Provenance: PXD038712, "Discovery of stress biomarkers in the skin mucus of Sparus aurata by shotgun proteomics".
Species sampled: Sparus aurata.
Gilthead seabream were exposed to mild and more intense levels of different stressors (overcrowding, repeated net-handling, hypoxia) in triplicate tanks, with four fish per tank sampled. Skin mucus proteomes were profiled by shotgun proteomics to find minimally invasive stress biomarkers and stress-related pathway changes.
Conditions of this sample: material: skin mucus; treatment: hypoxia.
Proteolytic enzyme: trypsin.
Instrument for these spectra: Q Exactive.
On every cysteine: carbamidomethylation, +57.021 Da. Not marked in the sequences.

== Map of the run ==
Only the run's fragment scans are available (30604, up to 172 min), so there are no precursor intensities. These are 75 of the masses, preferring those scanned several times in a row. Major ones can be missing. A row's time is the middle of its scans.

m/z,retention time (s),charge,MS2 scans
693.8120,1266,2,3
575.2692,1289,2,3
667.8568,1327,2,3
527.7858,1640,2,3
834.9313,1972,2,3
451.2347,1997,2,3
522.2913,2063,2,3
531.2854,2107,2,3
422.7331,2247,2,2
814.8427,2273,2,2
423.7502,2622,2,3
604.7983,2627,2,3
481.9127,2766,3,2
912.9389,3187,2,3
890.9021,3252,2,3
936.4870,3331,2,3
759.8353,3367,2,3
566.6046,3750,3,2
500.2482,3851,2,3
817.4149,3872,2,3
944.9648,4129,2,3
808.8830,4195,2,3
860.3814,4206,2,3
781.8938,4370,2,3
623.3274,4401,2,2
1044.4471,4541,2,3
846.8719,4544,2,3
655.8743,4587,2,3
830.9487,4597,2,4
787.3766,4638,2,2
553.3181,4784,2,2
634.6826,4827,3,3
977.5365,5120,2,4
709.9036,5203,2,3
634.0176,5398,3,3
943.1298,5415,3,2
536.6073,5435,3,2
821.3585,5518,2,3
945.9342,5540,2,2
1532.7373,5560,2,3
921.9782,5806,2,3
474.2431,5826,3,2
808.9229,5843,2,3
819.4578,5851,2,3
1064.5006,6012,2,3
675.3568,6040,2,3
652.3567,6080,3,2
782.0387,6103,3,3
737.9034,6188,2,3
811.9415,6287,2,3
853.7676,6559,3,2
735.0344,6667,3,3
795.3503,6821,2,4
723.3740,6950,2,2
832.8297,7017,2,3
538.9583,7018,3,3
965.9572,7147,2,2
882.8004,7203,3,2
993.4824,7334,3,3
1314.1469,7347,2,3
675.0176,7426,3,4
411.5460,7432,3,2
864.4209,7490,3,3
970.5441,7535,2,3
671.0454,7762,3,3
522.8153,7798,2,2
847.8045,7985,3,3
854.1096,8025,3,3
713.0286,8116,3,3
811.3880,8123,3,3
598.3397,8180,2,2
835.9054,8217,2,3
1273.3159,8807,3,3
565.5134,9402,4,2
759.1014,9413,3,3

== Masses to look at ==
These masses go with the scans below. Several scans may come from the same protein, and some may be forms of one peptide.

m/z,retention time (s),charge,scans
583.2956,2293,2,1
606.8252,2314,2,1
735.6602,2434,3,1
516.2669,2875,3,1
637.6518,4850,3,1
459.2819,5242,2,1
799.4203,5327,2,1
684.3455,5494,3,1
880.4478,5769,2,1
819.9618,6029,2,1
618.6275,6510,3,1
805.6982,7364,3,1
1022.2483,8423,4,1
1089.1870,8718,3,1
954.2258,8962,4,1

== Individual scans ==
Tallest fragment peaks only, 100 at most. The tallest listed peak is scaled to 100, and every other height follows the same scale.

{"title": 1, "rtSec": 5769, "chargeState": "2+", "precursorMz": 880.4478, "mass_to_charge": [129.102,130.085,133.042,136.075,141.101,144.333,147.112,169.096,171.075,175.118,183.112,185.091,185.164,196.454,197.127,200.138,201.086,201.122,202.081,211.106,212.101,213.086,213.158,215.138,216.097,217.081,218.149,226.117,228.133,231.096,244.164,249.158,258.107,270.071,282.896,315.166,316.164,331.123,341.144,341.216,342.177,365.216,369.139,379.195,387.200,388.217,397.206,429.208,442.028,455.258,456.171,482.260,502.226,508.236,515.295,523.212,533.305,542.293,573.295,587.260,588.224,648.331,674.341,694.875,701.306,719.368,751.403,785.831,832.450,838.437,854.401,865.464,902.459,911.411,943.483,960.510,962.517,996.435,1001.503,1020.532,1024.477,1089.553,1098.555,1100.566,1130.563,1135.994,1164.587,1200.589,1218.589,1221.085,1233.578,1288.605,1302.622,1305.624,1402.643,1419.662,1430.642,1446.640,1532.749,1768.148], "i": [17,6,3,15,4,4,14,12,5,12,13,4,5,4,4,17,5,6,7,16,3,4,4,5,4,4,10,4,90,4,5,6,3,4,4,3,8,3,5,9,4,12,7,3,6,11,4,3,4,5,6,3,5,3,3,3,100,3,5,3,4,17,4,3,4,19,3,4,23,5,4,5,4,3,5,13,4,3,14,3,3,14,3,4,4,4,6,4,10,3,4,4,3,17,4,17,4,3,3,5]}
Peak assignments: y1 +K 147.112, y2 +A 218.149, y3 +F 365.216, y5 +PA 533.305, y6 +D 648.331, y7 +A 719.368, y8 +L 832.450, y9 +Q 960.510, y10 +E 1089.553, y11 +E 1218.589, y12 +S 1305.624, y13 +N 1419.662, y14 +I 1532.749, b2 +LN 228.133, b3 +I 341.216, b4 +N 455.258, b5 +S 542.293, y1-H2O 129.102, y1-NH3 130.085, y2-NH3 201.122, y9-NH3 943.483, y11-H2O 1200.589, y12-NH3 1288.605, y13-NH3 1402.643, b2-NH3 211.106, b8-NH3 911.411, a2 200.138, internal PA-CO 141.101, internal PA 169.096, internal DP-CO 185.091, internal NS 202.081, internal DP 213.086, internal SE 217.081, internal EQ 258.107, internal INS 315.166, internal PAF 316.164, internal NSE 331.123, internal NIN 342.177, internal PAFA 387.200, internal LADP 397.206, internal NINS 429.208
Suggested sequence: LNINSEEQLADPAFAK, probability 0.99
Source protein: Cell division cycle 5-like protein (CDC5L, A0A671VPG4)

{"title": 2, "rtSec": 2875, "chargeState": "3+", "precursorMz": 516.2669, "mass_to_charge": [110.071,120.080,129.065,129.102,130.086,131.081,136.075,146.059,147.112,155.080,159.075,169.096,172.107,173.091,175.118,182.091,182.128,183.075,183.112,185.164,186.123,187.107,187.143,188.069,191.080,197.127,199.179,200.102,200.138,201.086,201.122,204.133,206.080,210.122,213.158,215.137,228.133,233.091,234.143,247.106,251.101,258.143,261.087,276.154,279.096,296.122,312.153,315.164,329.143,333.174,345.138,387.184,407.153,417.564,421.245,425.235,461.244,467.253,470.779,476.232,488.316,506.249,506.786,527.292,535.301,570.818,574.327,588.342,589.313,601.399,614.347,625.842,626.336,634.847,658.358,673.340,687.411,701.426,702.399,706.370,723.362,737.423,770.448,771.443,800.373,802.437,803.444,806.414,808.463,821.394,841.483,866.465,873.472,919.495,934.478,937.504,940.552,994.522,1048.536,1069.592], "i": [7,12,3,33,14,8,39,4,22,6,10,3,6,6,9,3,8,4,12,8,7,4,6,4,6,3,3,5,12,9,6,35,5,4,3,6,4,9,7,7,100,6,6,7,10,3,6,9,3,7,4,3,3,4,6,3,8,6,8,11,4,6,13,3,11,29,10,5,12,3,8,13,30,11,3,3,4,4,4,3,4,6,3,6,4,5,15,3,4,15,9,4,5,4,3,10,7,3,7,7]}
Peak assignments: y1 +K 147.112, y2 +G 204.133, y3 +E 333.174, y6 +PAL 614.347, y7 +R 770.448, y8 +A 841.483, y8++ 421.245, y9 +V 940.552, y9++ 470.779, y10 +E 1069.592, y10++ 535.301, y11++ +A 570.818, y12++ +Q 634.847, b2 +DY 279.096, b3 +Q 407.153, y1-H2O 129.102, y1-NH3 130.086, y2-H2O 186.123, y2-NH3 187.107, y3-H2O 315.164, y12-H2O++ 625.842, y12-NH3++ 626.336, b2-H2O 261.087, a2 251.101, internal PA 169.096, internal QA-CO 172.107, internal AE-CO 173.091, internal AE-H2O 183.075, internal QA 200.102, internal AE 201.086, internal QAE 329.143, immonium Y 136.075
Suggested sequence: DYQAEVARPALEGK, probability 0.99
Source protein: RNA helicase (IFIH1, A0A671Y2L6)

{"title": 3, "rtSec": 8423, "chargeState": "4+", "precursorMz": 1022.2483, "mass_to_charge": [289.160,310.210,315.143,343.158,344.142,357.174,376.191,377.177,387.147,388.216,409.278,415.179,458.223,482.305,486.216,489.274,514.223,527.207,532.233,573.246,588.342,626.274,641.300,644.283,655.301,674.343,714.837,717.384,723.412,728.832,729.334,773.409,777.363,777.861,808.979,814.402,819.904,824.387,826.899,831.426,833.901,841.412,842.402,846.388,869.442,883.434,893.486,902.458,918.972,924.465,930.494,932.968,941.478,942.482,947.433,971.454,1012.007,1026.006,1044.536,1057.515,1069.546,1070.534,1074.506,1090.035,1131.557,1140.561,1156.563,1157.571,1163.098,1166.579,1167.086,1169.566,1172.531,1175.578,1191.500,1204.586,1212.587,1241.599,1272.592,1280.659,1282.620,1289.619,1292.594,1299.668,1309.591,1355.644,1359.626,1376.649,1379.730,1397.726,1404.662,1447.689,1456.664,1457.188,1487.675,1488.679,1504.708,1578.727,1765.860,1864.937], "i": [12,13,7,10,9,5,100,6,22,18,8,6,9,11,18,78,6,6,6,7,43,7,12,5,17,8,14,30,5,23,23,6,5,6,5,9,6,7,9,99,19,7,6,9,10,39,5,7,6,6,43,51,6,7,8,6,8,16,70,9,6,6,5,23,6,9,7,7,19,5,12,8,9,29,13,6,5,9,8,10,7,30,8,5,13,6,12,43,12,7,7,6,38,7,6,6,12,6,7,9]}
Peak assignments: y2 +NR 289.160, y3 +S 376.191, y4 +I 489.274, y5 +V 588.342, y6 +E 717.384, y7 +N 831.426, y8 +V 930.494, y9 +N 1044.536, y10 +M 1175.578, y11 +N 1289.619, y12 +S 1376.649, y13 +Q 1504.708, b4 387.147, b5 +V 486.216, b6 +S 573.246, b7 +A 644.283, b10 +GKL 942.482, b11 +D 1057.515, b12 +D 1172.531, b13 +H 1309.591, b13++ 655.301, b14 +F 1456.664, b14++ 728.832, b15++ +P 777.363, b16++ +L 833.901, b17 +V 1765.860, b17++ 883.434, b18 +V 1864.937, b18++ 932.968, b19++ +W 1026.006, b20++ +Q 1090.035, b21++ +T 1140.561, b23++ +GS 1212.587, b26++ +GTQ 1355.644, b30++ 1578.727, y7-NH3 814.402, y10-H2O 1157.571, y11-NH3 1272.592, y12-NH3 1359.626, y13-NH3 1487.675, b7-H2O 626.274, b10-H2O 924.465, b21-H2O++ 1131.557, b25-H2O++ 1282.620, a5 458.223, internal PLV 310.210, internal WQ 315.143, internal VNE 343.158, internal DEV 344.142, internal PLVV 409.278, internal ADEV 415.179, internal PLVVWQ 723.412, b14++ M+1 729.334, b15++ M+1 777.861, y13-NH3 M+1 1488.679
Suggested sequence: AADEVSAGKLDDHFPLVVWQTGSGTQSNMNVNEVISNR, probability 0.99
Source protein: Fumarate hydratase, mitochondrial (FH, A0A671VNF3)

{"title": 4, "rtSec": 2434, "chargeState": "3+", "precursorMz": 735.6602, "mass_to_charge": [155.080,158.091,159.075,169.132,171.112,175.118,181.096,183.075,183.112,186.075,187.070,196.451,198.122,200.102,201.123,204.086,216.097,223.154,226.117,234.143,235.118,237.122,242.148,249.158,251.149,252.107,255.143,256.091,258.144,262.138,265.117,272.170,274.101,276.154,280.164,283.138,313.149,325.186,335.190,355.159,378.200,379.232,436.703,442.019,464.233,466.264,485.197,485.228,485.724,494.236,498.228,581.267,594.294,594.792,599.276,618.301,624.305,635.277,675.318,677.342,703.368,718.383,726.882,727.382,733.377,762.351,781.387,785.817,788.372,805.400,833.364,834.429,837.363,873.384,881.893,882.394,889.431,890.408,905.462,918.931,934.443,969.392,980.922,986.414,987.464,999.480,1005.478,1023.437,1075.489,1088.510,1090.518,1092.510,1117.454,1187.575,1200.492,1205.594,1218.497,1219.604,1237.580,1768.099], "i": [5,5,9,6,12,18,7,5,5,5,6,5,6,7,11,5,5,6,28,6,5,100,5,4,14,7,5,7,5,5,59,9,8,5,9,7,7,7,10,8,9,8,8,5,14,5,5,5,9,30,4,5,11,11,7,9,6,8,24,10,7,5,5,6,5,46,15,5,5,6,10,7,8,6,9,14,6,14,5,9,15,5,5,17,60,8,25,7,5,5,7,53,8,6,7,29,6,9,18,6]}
Peak assignments: y1 +R 175.118, y2 +P 272.170, y6 618.301, y7 +G 675.318, y8 +S 762.351, y9 +Q 890.408, y10 +P 987.464, y10++ 494.236, y11 +T 1088.510, b6 599.276, b10 986.414, b11 +M 1117.454, b12 +T 1218.497, y1-NH3 158.091, y2-NH3 255.143, y9-NH3 873.384, y9-H2O++ 436.703, y10-H2O++ 485.228, y10-NH3++ 485.724, b2-H2O 181.096, b6-H2O 581.267, b10-NH3 969.392, b12-H2O 1200.492, a2 171.112, internal PGQ 283.138, internal PQS 313.149, internal PGQSQ 498.228
Suggested sequence: TPGQSQSQDGMTPQSGGGMTPR, probability 0.90
Source protein: Cell division cycle 5-like protein (CDC5L, A0A671VPG4)
Likely co-fragmented peptide: TYLSAEQNVETSK, charge 2, m/z 735.36; its peaks: y2 234.143, b2 265.117, y3 335.190, b3 378.200, y4 464.233, y6 677.342, y7 805.400, y8 934.443, y9 1005.478, y10 1092.510, y11 1205.594

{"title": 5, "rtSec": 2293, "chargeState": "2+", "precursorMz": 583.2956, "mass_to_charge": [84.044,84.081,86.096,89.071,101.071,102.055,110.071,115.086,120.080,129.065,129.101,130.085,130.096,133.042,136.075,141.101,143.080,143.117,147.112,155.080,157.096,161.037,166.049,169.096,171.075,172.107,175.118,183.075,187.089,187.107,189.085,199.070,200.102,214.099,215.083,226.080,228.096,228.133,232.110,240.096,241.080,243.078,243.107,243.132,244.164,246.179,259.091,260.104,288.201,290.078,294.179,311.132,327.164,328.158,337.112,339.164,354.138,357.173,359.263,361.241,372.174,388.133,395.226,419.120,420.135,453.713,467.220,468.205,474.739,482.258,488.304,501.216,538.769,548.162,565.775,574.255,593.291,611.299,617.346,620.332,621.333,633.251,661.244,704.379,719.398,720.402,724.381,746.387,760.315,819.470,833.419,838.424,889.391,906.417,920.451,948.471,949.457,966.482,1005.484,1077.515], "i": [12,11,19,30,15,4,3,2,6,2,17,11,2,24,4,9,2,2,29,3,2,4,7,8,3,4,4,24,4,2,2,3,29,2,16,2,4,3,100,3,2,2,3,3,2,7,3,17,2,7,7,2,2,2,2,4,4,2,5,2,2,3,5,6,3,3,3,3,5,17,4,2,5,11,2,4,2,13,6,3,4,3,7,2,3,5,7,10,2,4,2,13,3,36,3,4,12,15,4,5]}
Peak assignments: y1 +K 147.112, y2 +F 294.179, y3 +T 395.226, y4 +S 482.258, y5 +E 611.299, y6 +L 724.381, y7 +N 838.424, y8 +Q 966.482, b2 +AQ 200.102, b3 +Q 328.158, y1-H2O 129.101, y1-NH3 130.085, y5-H2O 593.291, y8-H2O 948.471, y8-NH3 949.457, y8-H2O++ 474.739, y9-NH3 1077.515, y9-H2O++ 538.769, b2-NH3 183.075, b3-NH3 311.132, a2 172.107, internal NLE-H2O 339.164, internal NLE 357.173, immonium E-H2O 84.044, immonium K-NH3 84.081, immonium L/I 86.096, immonium Q 101.071, immonium E 102.055, immonium F 120.080
Suggested sequence: AQQNLESTFK, probability 0.99
Source protein: Thyroid hormone receptor interactor 10 (TRIP10, A0A671U1C6)
Likely co-fragmented peptide: CVCEEELVK, charge 2, m/z 583.26; its peaks: y2 246.179, b2 260.104, y3 359.263, b3 420.135, y4 488.304, y5 617.346, y6 746.387, y7 906.417, y8 1005.484

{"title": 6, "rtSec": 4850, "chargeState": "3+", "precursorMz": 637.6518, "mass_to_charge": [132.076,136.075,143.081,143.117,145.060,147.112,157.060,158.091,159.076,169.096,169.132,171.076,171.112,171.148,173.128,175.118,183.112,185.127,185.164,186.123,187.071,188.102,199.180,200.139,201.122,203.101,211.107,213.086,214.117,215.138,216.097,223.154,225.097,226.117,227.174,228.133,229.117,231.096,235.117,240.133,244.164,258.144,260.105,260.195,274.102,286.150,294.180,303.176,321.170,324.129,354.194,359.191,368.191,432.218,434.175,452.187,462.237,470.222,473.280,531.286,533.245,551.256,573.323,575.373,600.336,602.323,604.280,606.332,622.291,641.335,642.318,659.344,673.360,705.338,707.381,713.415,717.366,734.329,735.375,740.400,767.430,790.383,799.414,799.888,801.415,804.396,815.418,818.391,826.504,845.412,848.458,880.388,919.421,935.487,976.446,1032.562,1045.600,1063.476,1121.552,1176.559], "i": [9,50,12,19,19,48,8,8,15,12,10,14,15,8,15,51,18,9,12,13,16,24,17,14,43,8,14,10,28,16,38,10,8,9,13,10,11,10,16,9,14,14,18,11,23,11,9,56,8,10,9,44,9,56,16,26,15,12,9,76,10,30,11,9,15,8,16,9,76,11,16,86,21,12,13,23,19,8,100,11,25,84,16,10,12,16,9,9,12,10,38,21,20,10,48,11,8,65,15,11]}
Peak assignments: y1 +R 175.118, y2 +Q 303.176, y3 +E 432.218, y4 +V 531.286, y5 +Q 659.344, y6 +M 790.383, y7 +E 919.421, y8 +G 976.446, y9 +S 1063.476, y10 +L 1176.559, b2 +EG 187.071, b3 +H 324.129, b4 +Q 452.187, b5 +V 551.256, b6 +A 622.291, b7 +L 735.375, b7++ 368.191, b8 +L 848.458, b9 +S 935.487, b11 +GE 1121.552, y1-NH3 158.091, y2-NH3 286.150, y5-H2O 641.335, y5-NH3 642.318, y5-H2O++ 321.170, b4-H2O 434.175, b5-H2O 533.245, b6-H2O 604.280, b7-H2O 717.366, a2 159.076, a7 707.381, internal VA-CO 143.117, internal SG 145.060, internal VA 171.112, internal LS-CO 173.128, internal LS-H2O 183.112, internal AL 185.127, internal LL-CO 199.180, internal QV-CO 200.139, internal LS 201.122, internal VE-H2O 211.107, internal LL 227.174, internal QV 228.133, internal VE 229.117, internal LSG-H2O 240.133, internal LSG 258.144, internal MQ 260.105, internal SGE 274.102
Suggested sequence: EGHQVALLSGEMQVEQR, probability 0.99
Source protein: RNA helicase (DDX19B, A0A671WUJ4)

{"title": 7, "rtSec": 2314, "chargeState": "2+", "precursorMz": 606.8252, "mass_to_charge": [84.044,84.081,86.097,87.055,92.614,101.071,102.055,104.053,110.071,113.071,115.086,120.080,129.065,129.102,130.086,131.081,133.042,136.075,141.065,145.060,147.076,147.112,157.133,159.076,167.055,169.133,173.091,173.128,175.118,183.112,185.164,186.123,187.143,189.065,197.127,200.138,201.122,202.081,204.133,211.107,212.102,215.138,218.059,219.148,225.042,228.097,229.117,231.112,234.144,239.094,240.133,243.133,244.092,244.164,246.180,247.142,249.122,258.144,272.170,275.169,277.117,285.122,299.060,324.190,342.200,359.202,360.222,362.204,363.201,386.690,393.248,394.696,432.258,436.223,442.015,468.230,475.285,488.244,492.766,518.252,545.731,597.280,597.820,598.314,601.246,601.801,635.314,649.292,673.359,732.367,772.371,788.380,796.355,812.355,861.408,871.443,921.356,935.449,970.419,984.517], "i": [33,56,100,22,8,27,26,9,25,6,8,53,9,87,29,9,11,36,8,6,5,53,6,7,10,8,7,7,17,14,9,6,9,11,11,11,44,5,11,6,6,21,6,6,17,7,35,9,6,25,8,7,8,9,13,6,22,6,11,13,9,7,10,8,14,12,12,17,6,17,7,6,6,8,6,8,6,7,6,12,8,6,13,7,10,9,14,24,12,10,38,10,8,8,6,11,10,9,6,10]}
Peak assignments: y1 +K 147.112, y2 +Q 275.169, y3 +S 362.204, y4 +L 475.285, y5 +C 635.314, y6 +H 772.371, y6++ 386.690, y7 +V 871.443, y7++ 436.223, y8 +L 984.517, y8++ 492.766, b2 +EV 229.117, b3 +L 342.200, y1-H2O 129.102, y1-NH3 130.086, y2-NH3 258.144, b2-H2O 211.107, b3-H2O 324.190, a1 102.055, a2 201.122, prec-H2O++ 597.820, immonium E-H2O 84.044, immonium K-NH3 84.081, immonium L/I 86.097, immonium Q 101.071, immonium H 110.071, immonium C(cam) 133.042
Suggested sequence: EVLVHCLSQK, probability 0.99
Source protein: RNA helicase (IFIH1, A0A671Y2L6)

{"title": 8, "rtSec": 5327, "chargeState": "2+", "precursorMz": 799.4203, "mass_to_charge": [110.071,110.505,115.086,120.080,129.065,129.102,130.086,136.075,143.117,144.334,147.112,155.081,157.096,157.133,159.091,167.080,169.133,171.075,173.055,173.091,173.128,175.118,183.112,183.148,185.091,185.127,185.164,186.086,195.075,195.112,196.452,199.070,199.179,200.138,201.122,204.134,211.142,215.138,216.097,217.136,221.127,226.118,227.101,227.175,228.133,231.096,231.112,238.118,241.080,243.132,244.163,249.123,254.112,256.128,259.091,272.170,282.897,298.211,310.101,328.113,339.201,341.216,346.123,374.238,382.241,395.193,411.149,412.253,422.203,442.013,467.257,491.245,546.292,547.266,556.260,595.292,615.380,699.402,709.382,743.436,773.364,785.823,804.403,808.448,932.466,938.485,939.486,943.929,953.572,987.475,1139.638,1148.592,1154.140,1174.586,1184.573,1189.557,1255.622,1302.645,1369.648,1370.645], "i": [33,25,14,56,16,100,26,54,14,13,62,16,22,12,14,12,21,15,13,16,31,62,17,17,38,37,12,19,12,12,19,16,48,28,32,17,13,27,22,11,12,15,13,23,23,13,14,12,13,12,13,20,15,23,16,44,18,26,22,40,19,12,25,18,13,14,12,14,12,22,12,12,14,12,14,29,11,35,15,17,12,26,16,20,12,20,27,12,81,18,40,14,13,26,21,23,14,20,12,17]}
Peak assignments: y1 +K 147.112, y3 +NL 374.238, y5 +QI 615.380, y6 +Q 743.436, y8 +PI 953.572, y10 +GE 1139.638, b2 +EE 259.091, b3 +S 346.123, y1-H2O 129.102, y1-NH3 130.086, b2-H2O 241.080, b3-H2O 328.113, a2 231.096
Suggested sequence: EESIGEPIQQINLK, probability 0.90
Source protein: FERM domain containing kindlin 3b (FERMT3, A0A671WZX9)

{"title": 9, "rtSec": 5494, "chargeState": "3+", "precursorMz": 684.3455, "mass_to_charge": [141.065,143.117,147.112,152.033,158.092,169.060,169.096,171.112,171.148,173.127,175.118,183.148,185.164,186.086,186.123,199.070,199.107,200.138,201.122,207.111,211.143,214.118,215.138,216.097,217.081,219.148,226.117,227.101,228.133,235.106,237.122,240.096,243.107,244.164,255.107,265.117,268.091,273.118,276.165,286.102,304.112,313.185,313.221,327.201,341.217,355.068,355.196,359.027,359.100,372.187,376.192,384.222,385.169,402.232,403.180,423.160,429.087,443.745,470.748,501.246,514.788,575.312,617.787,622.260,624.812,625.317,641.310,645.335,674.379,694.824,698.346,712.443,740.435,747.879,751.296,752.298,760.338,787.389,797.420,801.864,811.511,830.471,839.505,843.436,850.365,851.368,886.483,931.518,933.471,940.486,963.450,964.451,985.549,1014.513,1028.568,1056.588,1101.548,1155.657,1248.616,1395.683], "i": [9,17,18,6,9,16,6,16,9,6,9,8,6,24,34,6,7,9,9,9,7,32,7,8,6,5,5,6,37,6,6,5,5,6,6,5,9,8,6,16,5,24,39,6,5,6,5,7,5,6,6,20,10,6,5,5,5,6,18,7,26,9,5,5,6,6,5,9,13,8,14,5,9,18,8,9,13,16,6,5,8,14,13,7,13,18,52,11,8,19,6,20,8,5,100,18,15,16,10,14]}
Peak assignments: y1 +K 147.112, y6 787.389, y8 +NL 1014.513, y9 +S 1101.548, y10 +F 1248.616, y10++ 624.812, y11 +F 1395.683, y11++ 698.346, y12++ +V 747.879, y13++ +V 797.420, y16++ +GSQ 933.471, b2 +GQ 186.086, b3 +G 243.107, b2-NH3 169.060, a2 158.092, y10++ M+1 625.317
Suggested sequence: GQGSQVVFFSNLPREEEK, probability 0.99
Source protein: Matrin 3-like 1.1 (matr3l1.2, A0A671UB95)
Likely co-fragmented peptide: LGGIPTGVVAVETR, charge 2, m/z 684.89; its peaks: b2 171.112, y1 175.118, b3 228.133, y2 276.165, b4 341.217, y5 575.312, y6 674.379, y8 830.471, y9 931.518, y10 1028.568

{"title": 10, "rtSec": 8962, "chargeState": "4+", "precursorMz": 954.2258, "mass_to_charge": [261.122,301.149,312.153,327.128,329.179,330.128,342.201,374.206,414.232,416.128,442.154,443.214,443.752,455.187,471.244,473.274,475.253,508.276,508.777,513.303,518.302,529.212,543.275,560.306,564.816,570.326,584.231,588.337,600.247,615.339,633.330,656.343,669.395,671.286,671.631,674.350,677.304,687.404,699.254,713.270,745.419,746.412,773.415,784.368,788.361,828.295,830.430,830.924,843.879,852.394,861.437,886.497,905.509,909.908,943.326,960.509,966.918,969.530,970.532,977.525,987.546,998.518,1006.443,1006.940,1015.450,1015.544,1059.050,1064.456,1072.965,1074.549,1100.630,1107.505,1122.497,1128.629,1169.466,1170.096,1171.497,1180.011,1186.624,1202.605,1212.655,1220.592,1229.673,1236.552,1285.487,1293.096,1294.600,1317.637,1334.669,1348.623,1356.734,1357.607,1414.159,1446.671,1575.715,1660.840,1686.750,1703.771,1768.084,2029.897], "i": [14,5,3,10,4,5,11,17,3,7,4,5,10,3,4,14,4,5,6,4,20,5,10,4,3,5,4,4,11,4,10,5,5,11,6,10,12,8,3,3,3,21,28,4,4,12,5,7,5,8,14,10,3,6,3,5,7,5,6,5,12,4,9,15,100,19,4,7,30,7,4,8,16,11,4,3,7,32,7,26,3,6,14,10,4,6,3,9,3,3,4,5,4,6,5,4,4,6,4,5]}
Peak assignments: y4 518.302, y5 +D 633.330, y6 +L 746.412, y7 +D 861.437, y8 +V 960.509, y9 +N 1074.549, y11 +GA 1202.605, y12 +D 1317.637, y13 +E 1446.671, y14 +E 1575.715, y14++ 788.361, y15 +Q 1703.771, y15++ 852.394, y16++ +D 909.908, y17++ +N 966.918, y18 +P 2029.897, y18++ 1015.450, y18+++ 677.304, y19++ +D 1072.965, y20++ +V 1122.497, y21++ +D 1180.011, y22++ +L 1236.552, y23++ +L 1293.096, y24++ +E 1357.607, y25++ +I 1414.159, b4 475.253, b5 +L 588.337, b6 +V 687.404, b9 +SNV 987.546, b10 +I 1100.630, b11 +E 1229.673, y15-NH3 1686.750, y15-NH3++ 843.879, y18-H2O++ 1006.443, y18-NH3++ 1006.940, y19-NH3++ 1064.456, y21-NH3++ 1171.497, y24-H2O++ 1348.623, b5-H2O 570.326, b6-H2O 669.395, b9-H2O 969.530, b11-NH3 1212.655, internal PY 261.122, internal VSN 301.149, internal VDP 312.153, internal DPN 327.128, internal DVD 330.128, internal VIE 342.201, internal LPY 374.206, internal LVSN 414.232, internal DPND 442.154, internal LDVD 443.214, internal PNDQ 455.187, internal ELLD 471.244, internal PYLV 473.274, internal PYLVS 560.306, internal PNDQE 584.231, internal PYLVSN 674.350, internal PNDQEE 713.270
Suggested sequence: TLPYLVSNVIELLDVDPNDQEEDGANVDLDSQRK, probability 0.99
Source protein: Proteasome 26S subunit, ATPase 3 (PSMC3, A0A671U207)

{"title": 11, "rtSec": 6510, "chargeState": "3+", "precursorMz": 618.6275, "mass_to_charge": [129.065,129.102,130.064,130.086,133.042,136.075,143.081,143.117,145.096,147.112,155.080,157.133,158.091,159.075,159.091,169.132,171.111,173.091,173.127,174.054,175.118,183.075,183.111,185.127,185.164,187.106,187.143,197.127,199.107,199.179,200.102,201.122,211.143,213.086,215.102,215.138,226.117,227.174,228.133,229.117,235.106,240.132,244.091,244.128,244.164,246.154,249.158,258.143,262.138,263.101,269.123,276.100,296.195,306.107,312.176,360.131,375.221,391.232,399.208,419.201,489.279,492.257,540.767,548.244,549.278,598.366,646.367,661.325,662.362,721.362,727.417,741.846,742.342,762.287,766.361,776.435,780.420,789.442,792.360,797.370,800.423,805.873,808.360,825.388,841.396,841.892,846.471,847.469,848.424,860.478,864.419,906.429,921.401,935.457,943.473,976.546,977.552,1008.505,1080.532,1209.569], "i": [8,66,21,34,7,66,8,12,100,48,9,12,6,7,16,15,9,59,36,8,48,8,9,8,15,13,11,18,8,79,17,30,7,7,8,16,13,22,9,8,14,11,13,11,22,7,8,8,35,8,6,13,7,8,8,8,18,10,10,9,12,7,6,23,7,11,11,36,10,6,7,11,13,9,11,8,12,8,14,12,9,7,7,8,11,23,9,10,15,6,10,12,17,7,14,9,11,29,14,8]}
Peak assignments: y1 +K 147.112, y2 +D 262.138, y3 +L 375.221, y7 943.473, y8 +H 1080.532, y8++ 540.767, y9 +E 1209.569, y11++ +CL 741.846, y12++ +Q 805.873, y13++ +A 841.396, b2 +TA 173.091, b3 +A 244.128, y1-H2O 129.102, y1-NH3 130.086, b2-H2O 155.080, b3-H2O 226.117, a2 145.096, internal AQC 360.131, immonium C(cam) 133.042, immonium Y 136.075, y11++ M+1 742.342
Suggested sequence: TAAQCLEHYEYLLDK, probability 0.99
Source protein: Cell division cycle 5-like protein (CDC5L, A0A671VPG4)
Likely co-fragmented peptide: RFDEIMEASDGIM[+15.9949]VAR, charge 3, m/z 619.30; its peaks: y1 175.118, y2 246.154, b3 419.201, y4 492.257, b4 548.244, b5 661.325, y6 662.362, y8 864.419, y9 935.457

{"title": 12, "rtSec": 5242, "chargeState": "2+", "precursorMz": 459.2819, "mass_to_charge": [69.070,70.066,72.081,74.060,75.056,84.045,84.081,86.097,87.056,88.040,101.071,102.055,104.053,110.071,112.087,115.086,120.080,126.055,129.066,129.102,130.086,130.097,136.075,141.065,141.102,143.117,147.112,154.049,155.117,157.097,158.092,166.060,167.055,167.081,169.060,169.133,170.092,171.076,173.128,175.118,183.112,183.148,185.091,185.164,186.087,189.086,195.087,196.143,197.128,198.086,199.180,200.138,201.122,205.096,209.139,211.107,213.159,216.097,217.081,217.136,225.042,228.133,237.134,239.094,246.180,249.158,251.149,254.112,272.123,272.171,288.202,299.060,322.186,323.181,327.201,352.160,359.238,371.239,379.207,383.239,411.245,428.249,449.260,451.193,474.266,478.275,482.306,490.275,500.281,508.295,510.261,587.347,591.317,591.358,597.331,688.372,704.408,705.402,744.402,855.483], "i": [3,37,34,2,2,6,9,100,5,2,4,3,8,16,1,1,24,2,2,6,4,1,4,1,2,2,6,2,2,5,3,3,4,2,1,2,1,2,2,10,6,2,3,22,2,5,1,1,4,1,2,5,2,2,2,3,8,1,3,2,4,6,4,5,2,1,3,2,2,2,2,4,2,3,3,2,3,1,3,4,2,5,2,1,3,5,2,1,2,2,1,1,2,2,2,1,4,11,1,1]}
Peak assignments: y1 +R 175.118, y2 +F 322.186, y3 +G 379.207, y4 +V 478.275, y5 +I 591.358, y6 +N 705.402, b2 +VI 213.159, b3 +N 327.201, y1-NH3 158.092, y6-NH3 688.372, a2 185.164, internal VG-CO 129.102, internal VG 157.097, internal IN-CO 200.138, internal GF 205.096, internal IN 228.133, immonium V 72.081, immonium L/I 86.097, immonium N 87.056, immonium R-NH3 112.087, immonium F 120.080
Suggested sequence: VINIVGFR, probability 0.99
Source protein: Matrin 3-like 1.1 (matr3l1.2, A0A671UB95)

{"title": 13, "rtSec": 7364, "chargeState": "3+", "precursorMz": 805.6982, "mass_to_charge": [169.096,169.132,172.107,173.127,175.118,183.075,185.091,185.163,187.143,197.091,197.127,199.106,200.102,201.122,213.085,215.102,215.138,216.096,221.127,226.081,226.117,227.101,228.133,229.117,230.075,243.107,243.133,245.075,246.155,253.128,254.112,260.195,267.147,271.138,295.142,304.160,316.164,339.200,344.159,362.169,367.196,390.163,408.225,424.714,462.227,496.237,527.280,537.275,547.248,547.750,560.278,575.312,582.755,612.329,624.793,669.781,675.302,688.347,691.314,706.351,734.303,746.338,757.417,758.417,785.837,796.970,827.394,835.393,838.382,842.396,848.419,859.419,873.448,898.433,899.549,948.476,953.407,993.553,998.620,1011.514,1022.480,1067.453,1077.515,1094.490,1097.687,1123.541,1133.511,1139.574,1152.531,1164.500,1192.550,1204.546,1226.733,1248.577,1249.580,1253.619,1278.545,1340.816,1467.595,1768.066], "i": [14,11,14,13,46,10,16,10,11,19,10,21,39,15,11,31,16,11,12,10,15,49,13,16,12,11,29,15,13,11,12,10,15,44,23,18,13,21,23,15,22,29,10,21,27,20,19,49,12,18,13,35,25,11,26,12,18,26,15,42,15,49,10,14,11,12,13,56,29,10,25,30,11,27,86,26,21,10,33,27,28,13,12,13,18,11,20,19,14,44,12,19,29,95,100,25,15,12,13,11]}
Peak assignments: y1 +R 175.118, y2 +A 246.155, y4 +SE 462.227, y5 +L 575.312, y6 +M 706.351, y7 +E 835.393, y8 +L 948.476, y9 +E 1077.515, y10 +D 1192.550, b2 +PA 169.096, b5 +RPD 537.275, b8 +PVD 848.419, b8++ 424.714, b10 +MD 1094.490, b10++ 547.750, b12++ +ED 669.781, b13 +E 1467.595, b13++ 734.303, y6-H2O 688.347
Suggested sequence: PARPDPVDMDEDELEMLSEAR, probability 0.99
Source protein: Cell division cycle 5-like protein (CDC5L, A0A671VPG4)

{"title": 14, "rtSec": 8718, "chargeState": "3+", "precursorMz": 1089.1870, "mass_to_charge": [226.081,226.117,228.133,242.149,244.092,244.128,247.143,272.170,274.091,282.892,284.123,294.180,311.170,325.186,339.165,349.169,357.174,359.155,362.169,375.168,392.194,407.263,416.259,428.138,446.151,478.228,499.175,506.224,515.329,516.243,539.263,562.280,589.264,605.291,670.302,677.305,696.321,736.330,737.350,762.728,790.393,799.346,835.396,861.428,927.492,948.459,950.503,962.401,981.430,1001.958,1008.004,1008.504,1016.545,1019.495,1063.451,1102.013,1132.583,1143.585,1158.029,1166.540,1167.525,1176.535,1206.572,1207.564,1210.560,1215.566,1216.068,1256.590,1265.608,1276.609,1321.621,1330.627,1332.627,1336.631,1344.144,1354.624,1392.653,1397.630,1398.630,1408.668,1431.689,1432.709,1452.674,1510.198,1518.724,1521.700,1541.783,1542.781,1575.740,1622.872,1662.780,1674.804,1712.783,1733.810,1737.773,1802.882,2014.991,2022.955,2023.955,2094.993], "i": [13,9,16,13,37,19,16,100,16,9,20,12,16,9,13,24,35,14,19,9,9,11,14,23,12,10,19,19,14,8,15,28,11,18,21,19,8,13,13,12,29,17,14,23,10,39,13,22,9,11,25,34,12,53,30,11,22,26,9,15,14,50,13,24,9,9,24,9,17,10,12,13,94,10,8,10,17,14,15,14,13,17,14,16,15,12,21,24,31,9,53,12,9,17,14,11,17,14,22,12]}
Peak assignments: y3 +SDK 349.169, y5 +NV 562.280, y6 +D 677.305, y7 +L 790.393, y8 +A 861.428, y9 +S 948.459, y10 +A 1019.495, y11 +I 1132.583, y13 +EM 1392.653, y14 +E 1521.700, y16 +SE 1737.773, y18++ +SH 981.430, y20++ +LQ 1102.013, y22++ +VQ 1215.566, y24++ +MV 1330.627, y26++ +GV 1408.668, b2 +VF 247.143, b3 +D 362.169, b5 +SG 506.224, b6 +V 605.291, b7 +M 736.330, b8 +V 835.396, y2-H2O 244.128, y22-H2O++ 1206.572, y23-NH3++ 1256.590, y24-H2O++ 1321.621, a5 478.228, internal DSGV 359.155, internal SGVM 375.168, y22++ M+1 1216.068
Suggested sequence: VFDSGVMVVQLQSHSEEEMIASALDNVSDK at M+1, probability 0.90 / VFDSGVMVVQ[+0.9840]LQSHSEEEMIASALDNVSDK, probability 0.05
Either deamidation, or the instrument picked a heavier isotope.
Source protein: Vacuolar protein-sorting-associated protein 36 (VPS36, A0A671VRP0)

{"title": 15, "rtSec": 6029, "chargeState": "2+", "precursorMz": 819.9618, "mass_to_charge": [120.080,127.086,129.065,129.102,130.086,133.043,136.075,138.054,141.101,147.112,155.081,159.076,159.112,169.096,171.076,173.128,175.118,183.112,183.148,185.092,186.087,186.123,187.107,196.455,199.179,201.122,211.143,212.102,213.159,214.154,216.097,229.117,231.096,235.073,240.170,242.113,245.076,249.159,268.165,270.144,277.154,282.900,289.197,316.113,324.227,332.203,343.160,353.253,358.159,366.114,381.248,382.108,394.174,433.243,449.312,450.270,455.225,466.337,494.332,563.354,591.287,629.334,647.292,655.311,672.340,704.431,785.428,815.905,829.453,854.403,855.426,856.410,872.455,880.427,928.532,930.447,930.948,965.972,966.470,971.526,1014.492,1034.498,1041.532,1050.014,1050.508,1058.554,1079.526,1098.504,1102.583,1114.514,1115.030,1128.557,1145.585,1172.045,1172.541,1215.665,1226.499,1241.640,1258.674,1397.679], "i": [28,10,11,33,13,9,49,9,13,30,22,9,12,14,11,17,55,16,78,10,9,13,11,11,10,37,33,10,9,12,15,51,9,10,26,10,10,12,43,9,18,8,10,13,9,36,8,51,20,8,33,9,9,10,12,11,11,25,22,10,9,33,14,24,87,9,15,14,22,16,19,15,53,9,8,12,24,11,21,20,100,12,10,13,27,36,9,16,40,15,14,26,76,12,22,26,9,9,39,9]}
Peak assignments: y1 +R 175.118, y2 +R[+0.9840] 332.203, y5 +PQD 672.340, y6 +I 785.428, y7 +S 872.455, y8 +V 971.526, y9 +S 1058.554, y10 +S 1145.585, y11 +L 1258.674, b3 +LGP 268.165, b4 +I 381.248, b5 +L 494.332, y5-NH3 655.311, y7-NH3 855.426, y9-NH3 1041.532, y10-NH3 1128.557, y11-NH3 1241.640, b6-H2O 563.354, a3 240.170, a4 353.253, a5 466.337, internal PIL 324.227
Suggested sequence: LGPILSSVSIPQDR[+0.9840]R, probability 0.80 / LGPILSSVSIPQDRR[+0.9840], probability 0.10
Positional isomers that this scan does not fully resolve.
Source protein: V-rel avian reticuloendotheliosis viral oncogene homolog A (rela, A0A671TMQ7)

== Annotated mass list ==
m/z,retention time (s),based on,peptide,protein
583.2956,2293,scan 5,AQQNLESTFK,TRIP10
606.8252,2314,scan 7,EVLVHCLSQK,IFIH1
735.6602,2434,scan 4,TPGQSQSQDGMTPQSGGGMTPR,CDC5L
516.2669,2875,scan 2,DYQAEVARPALEGK,IFIH1
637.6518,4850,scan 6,EGHQVALLSGEMQVEQR,DDX19B
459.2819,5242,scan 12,VINIVGFR,matr3l1.2
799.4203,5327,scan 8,EESIGEPIQQINLK,FERMT3
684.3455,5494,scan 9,GQGSQVVFFSNLPREEEK,matr3l1.2
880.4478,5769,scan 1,LNINSEEQLADPAFAK,CDC5L
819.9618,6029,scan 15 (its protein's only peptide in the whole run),LGPILSSVSIPQDR[+0.9840]R (site uncertain),rela (rests on one peptide)
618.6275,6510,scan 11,TAAQCLEHYEYLLDK,CDC5L
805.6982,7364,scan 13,PARPDPVDMDEDELEMLSEAR,CDC5L
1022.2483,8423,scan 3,AADEVSAGKLDDHFPLVVWQTGSGTQSNMNVNEVISNR,"Fumarate hydratase, mitochondrial (A0A671VNF3)"
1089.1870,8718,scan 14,VFDSGVMVVQLQSHSEEEMIASALDNVSDK at M+1,VPS36
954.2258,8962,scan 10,TLPYLVSNVIELLDVDPNDQEEDGANVDLDSQRK,PSMC3

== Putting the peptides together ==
- Scans 1, 4, 11 and 13: 4 peptides of Cell division cycle 5-like protein (CDC5L, A0A671VPG4). These scans cover residues 92-106, 136-156, 416-437 and 455-470 of its 812 residues.
- Scans 2 and 7: 2 peptides of RNA helicase (IFIH1, A0A671Y2L6). These scans cover residues 128-137 and 284-297 of its 979 residues.
- Scans 9 and 12: 2 peptides of Matrin 3-like 1.1 (matr3l1.2, A0A671UB95). These scans cover residues 428-445 and 631-638 of its 952 residues.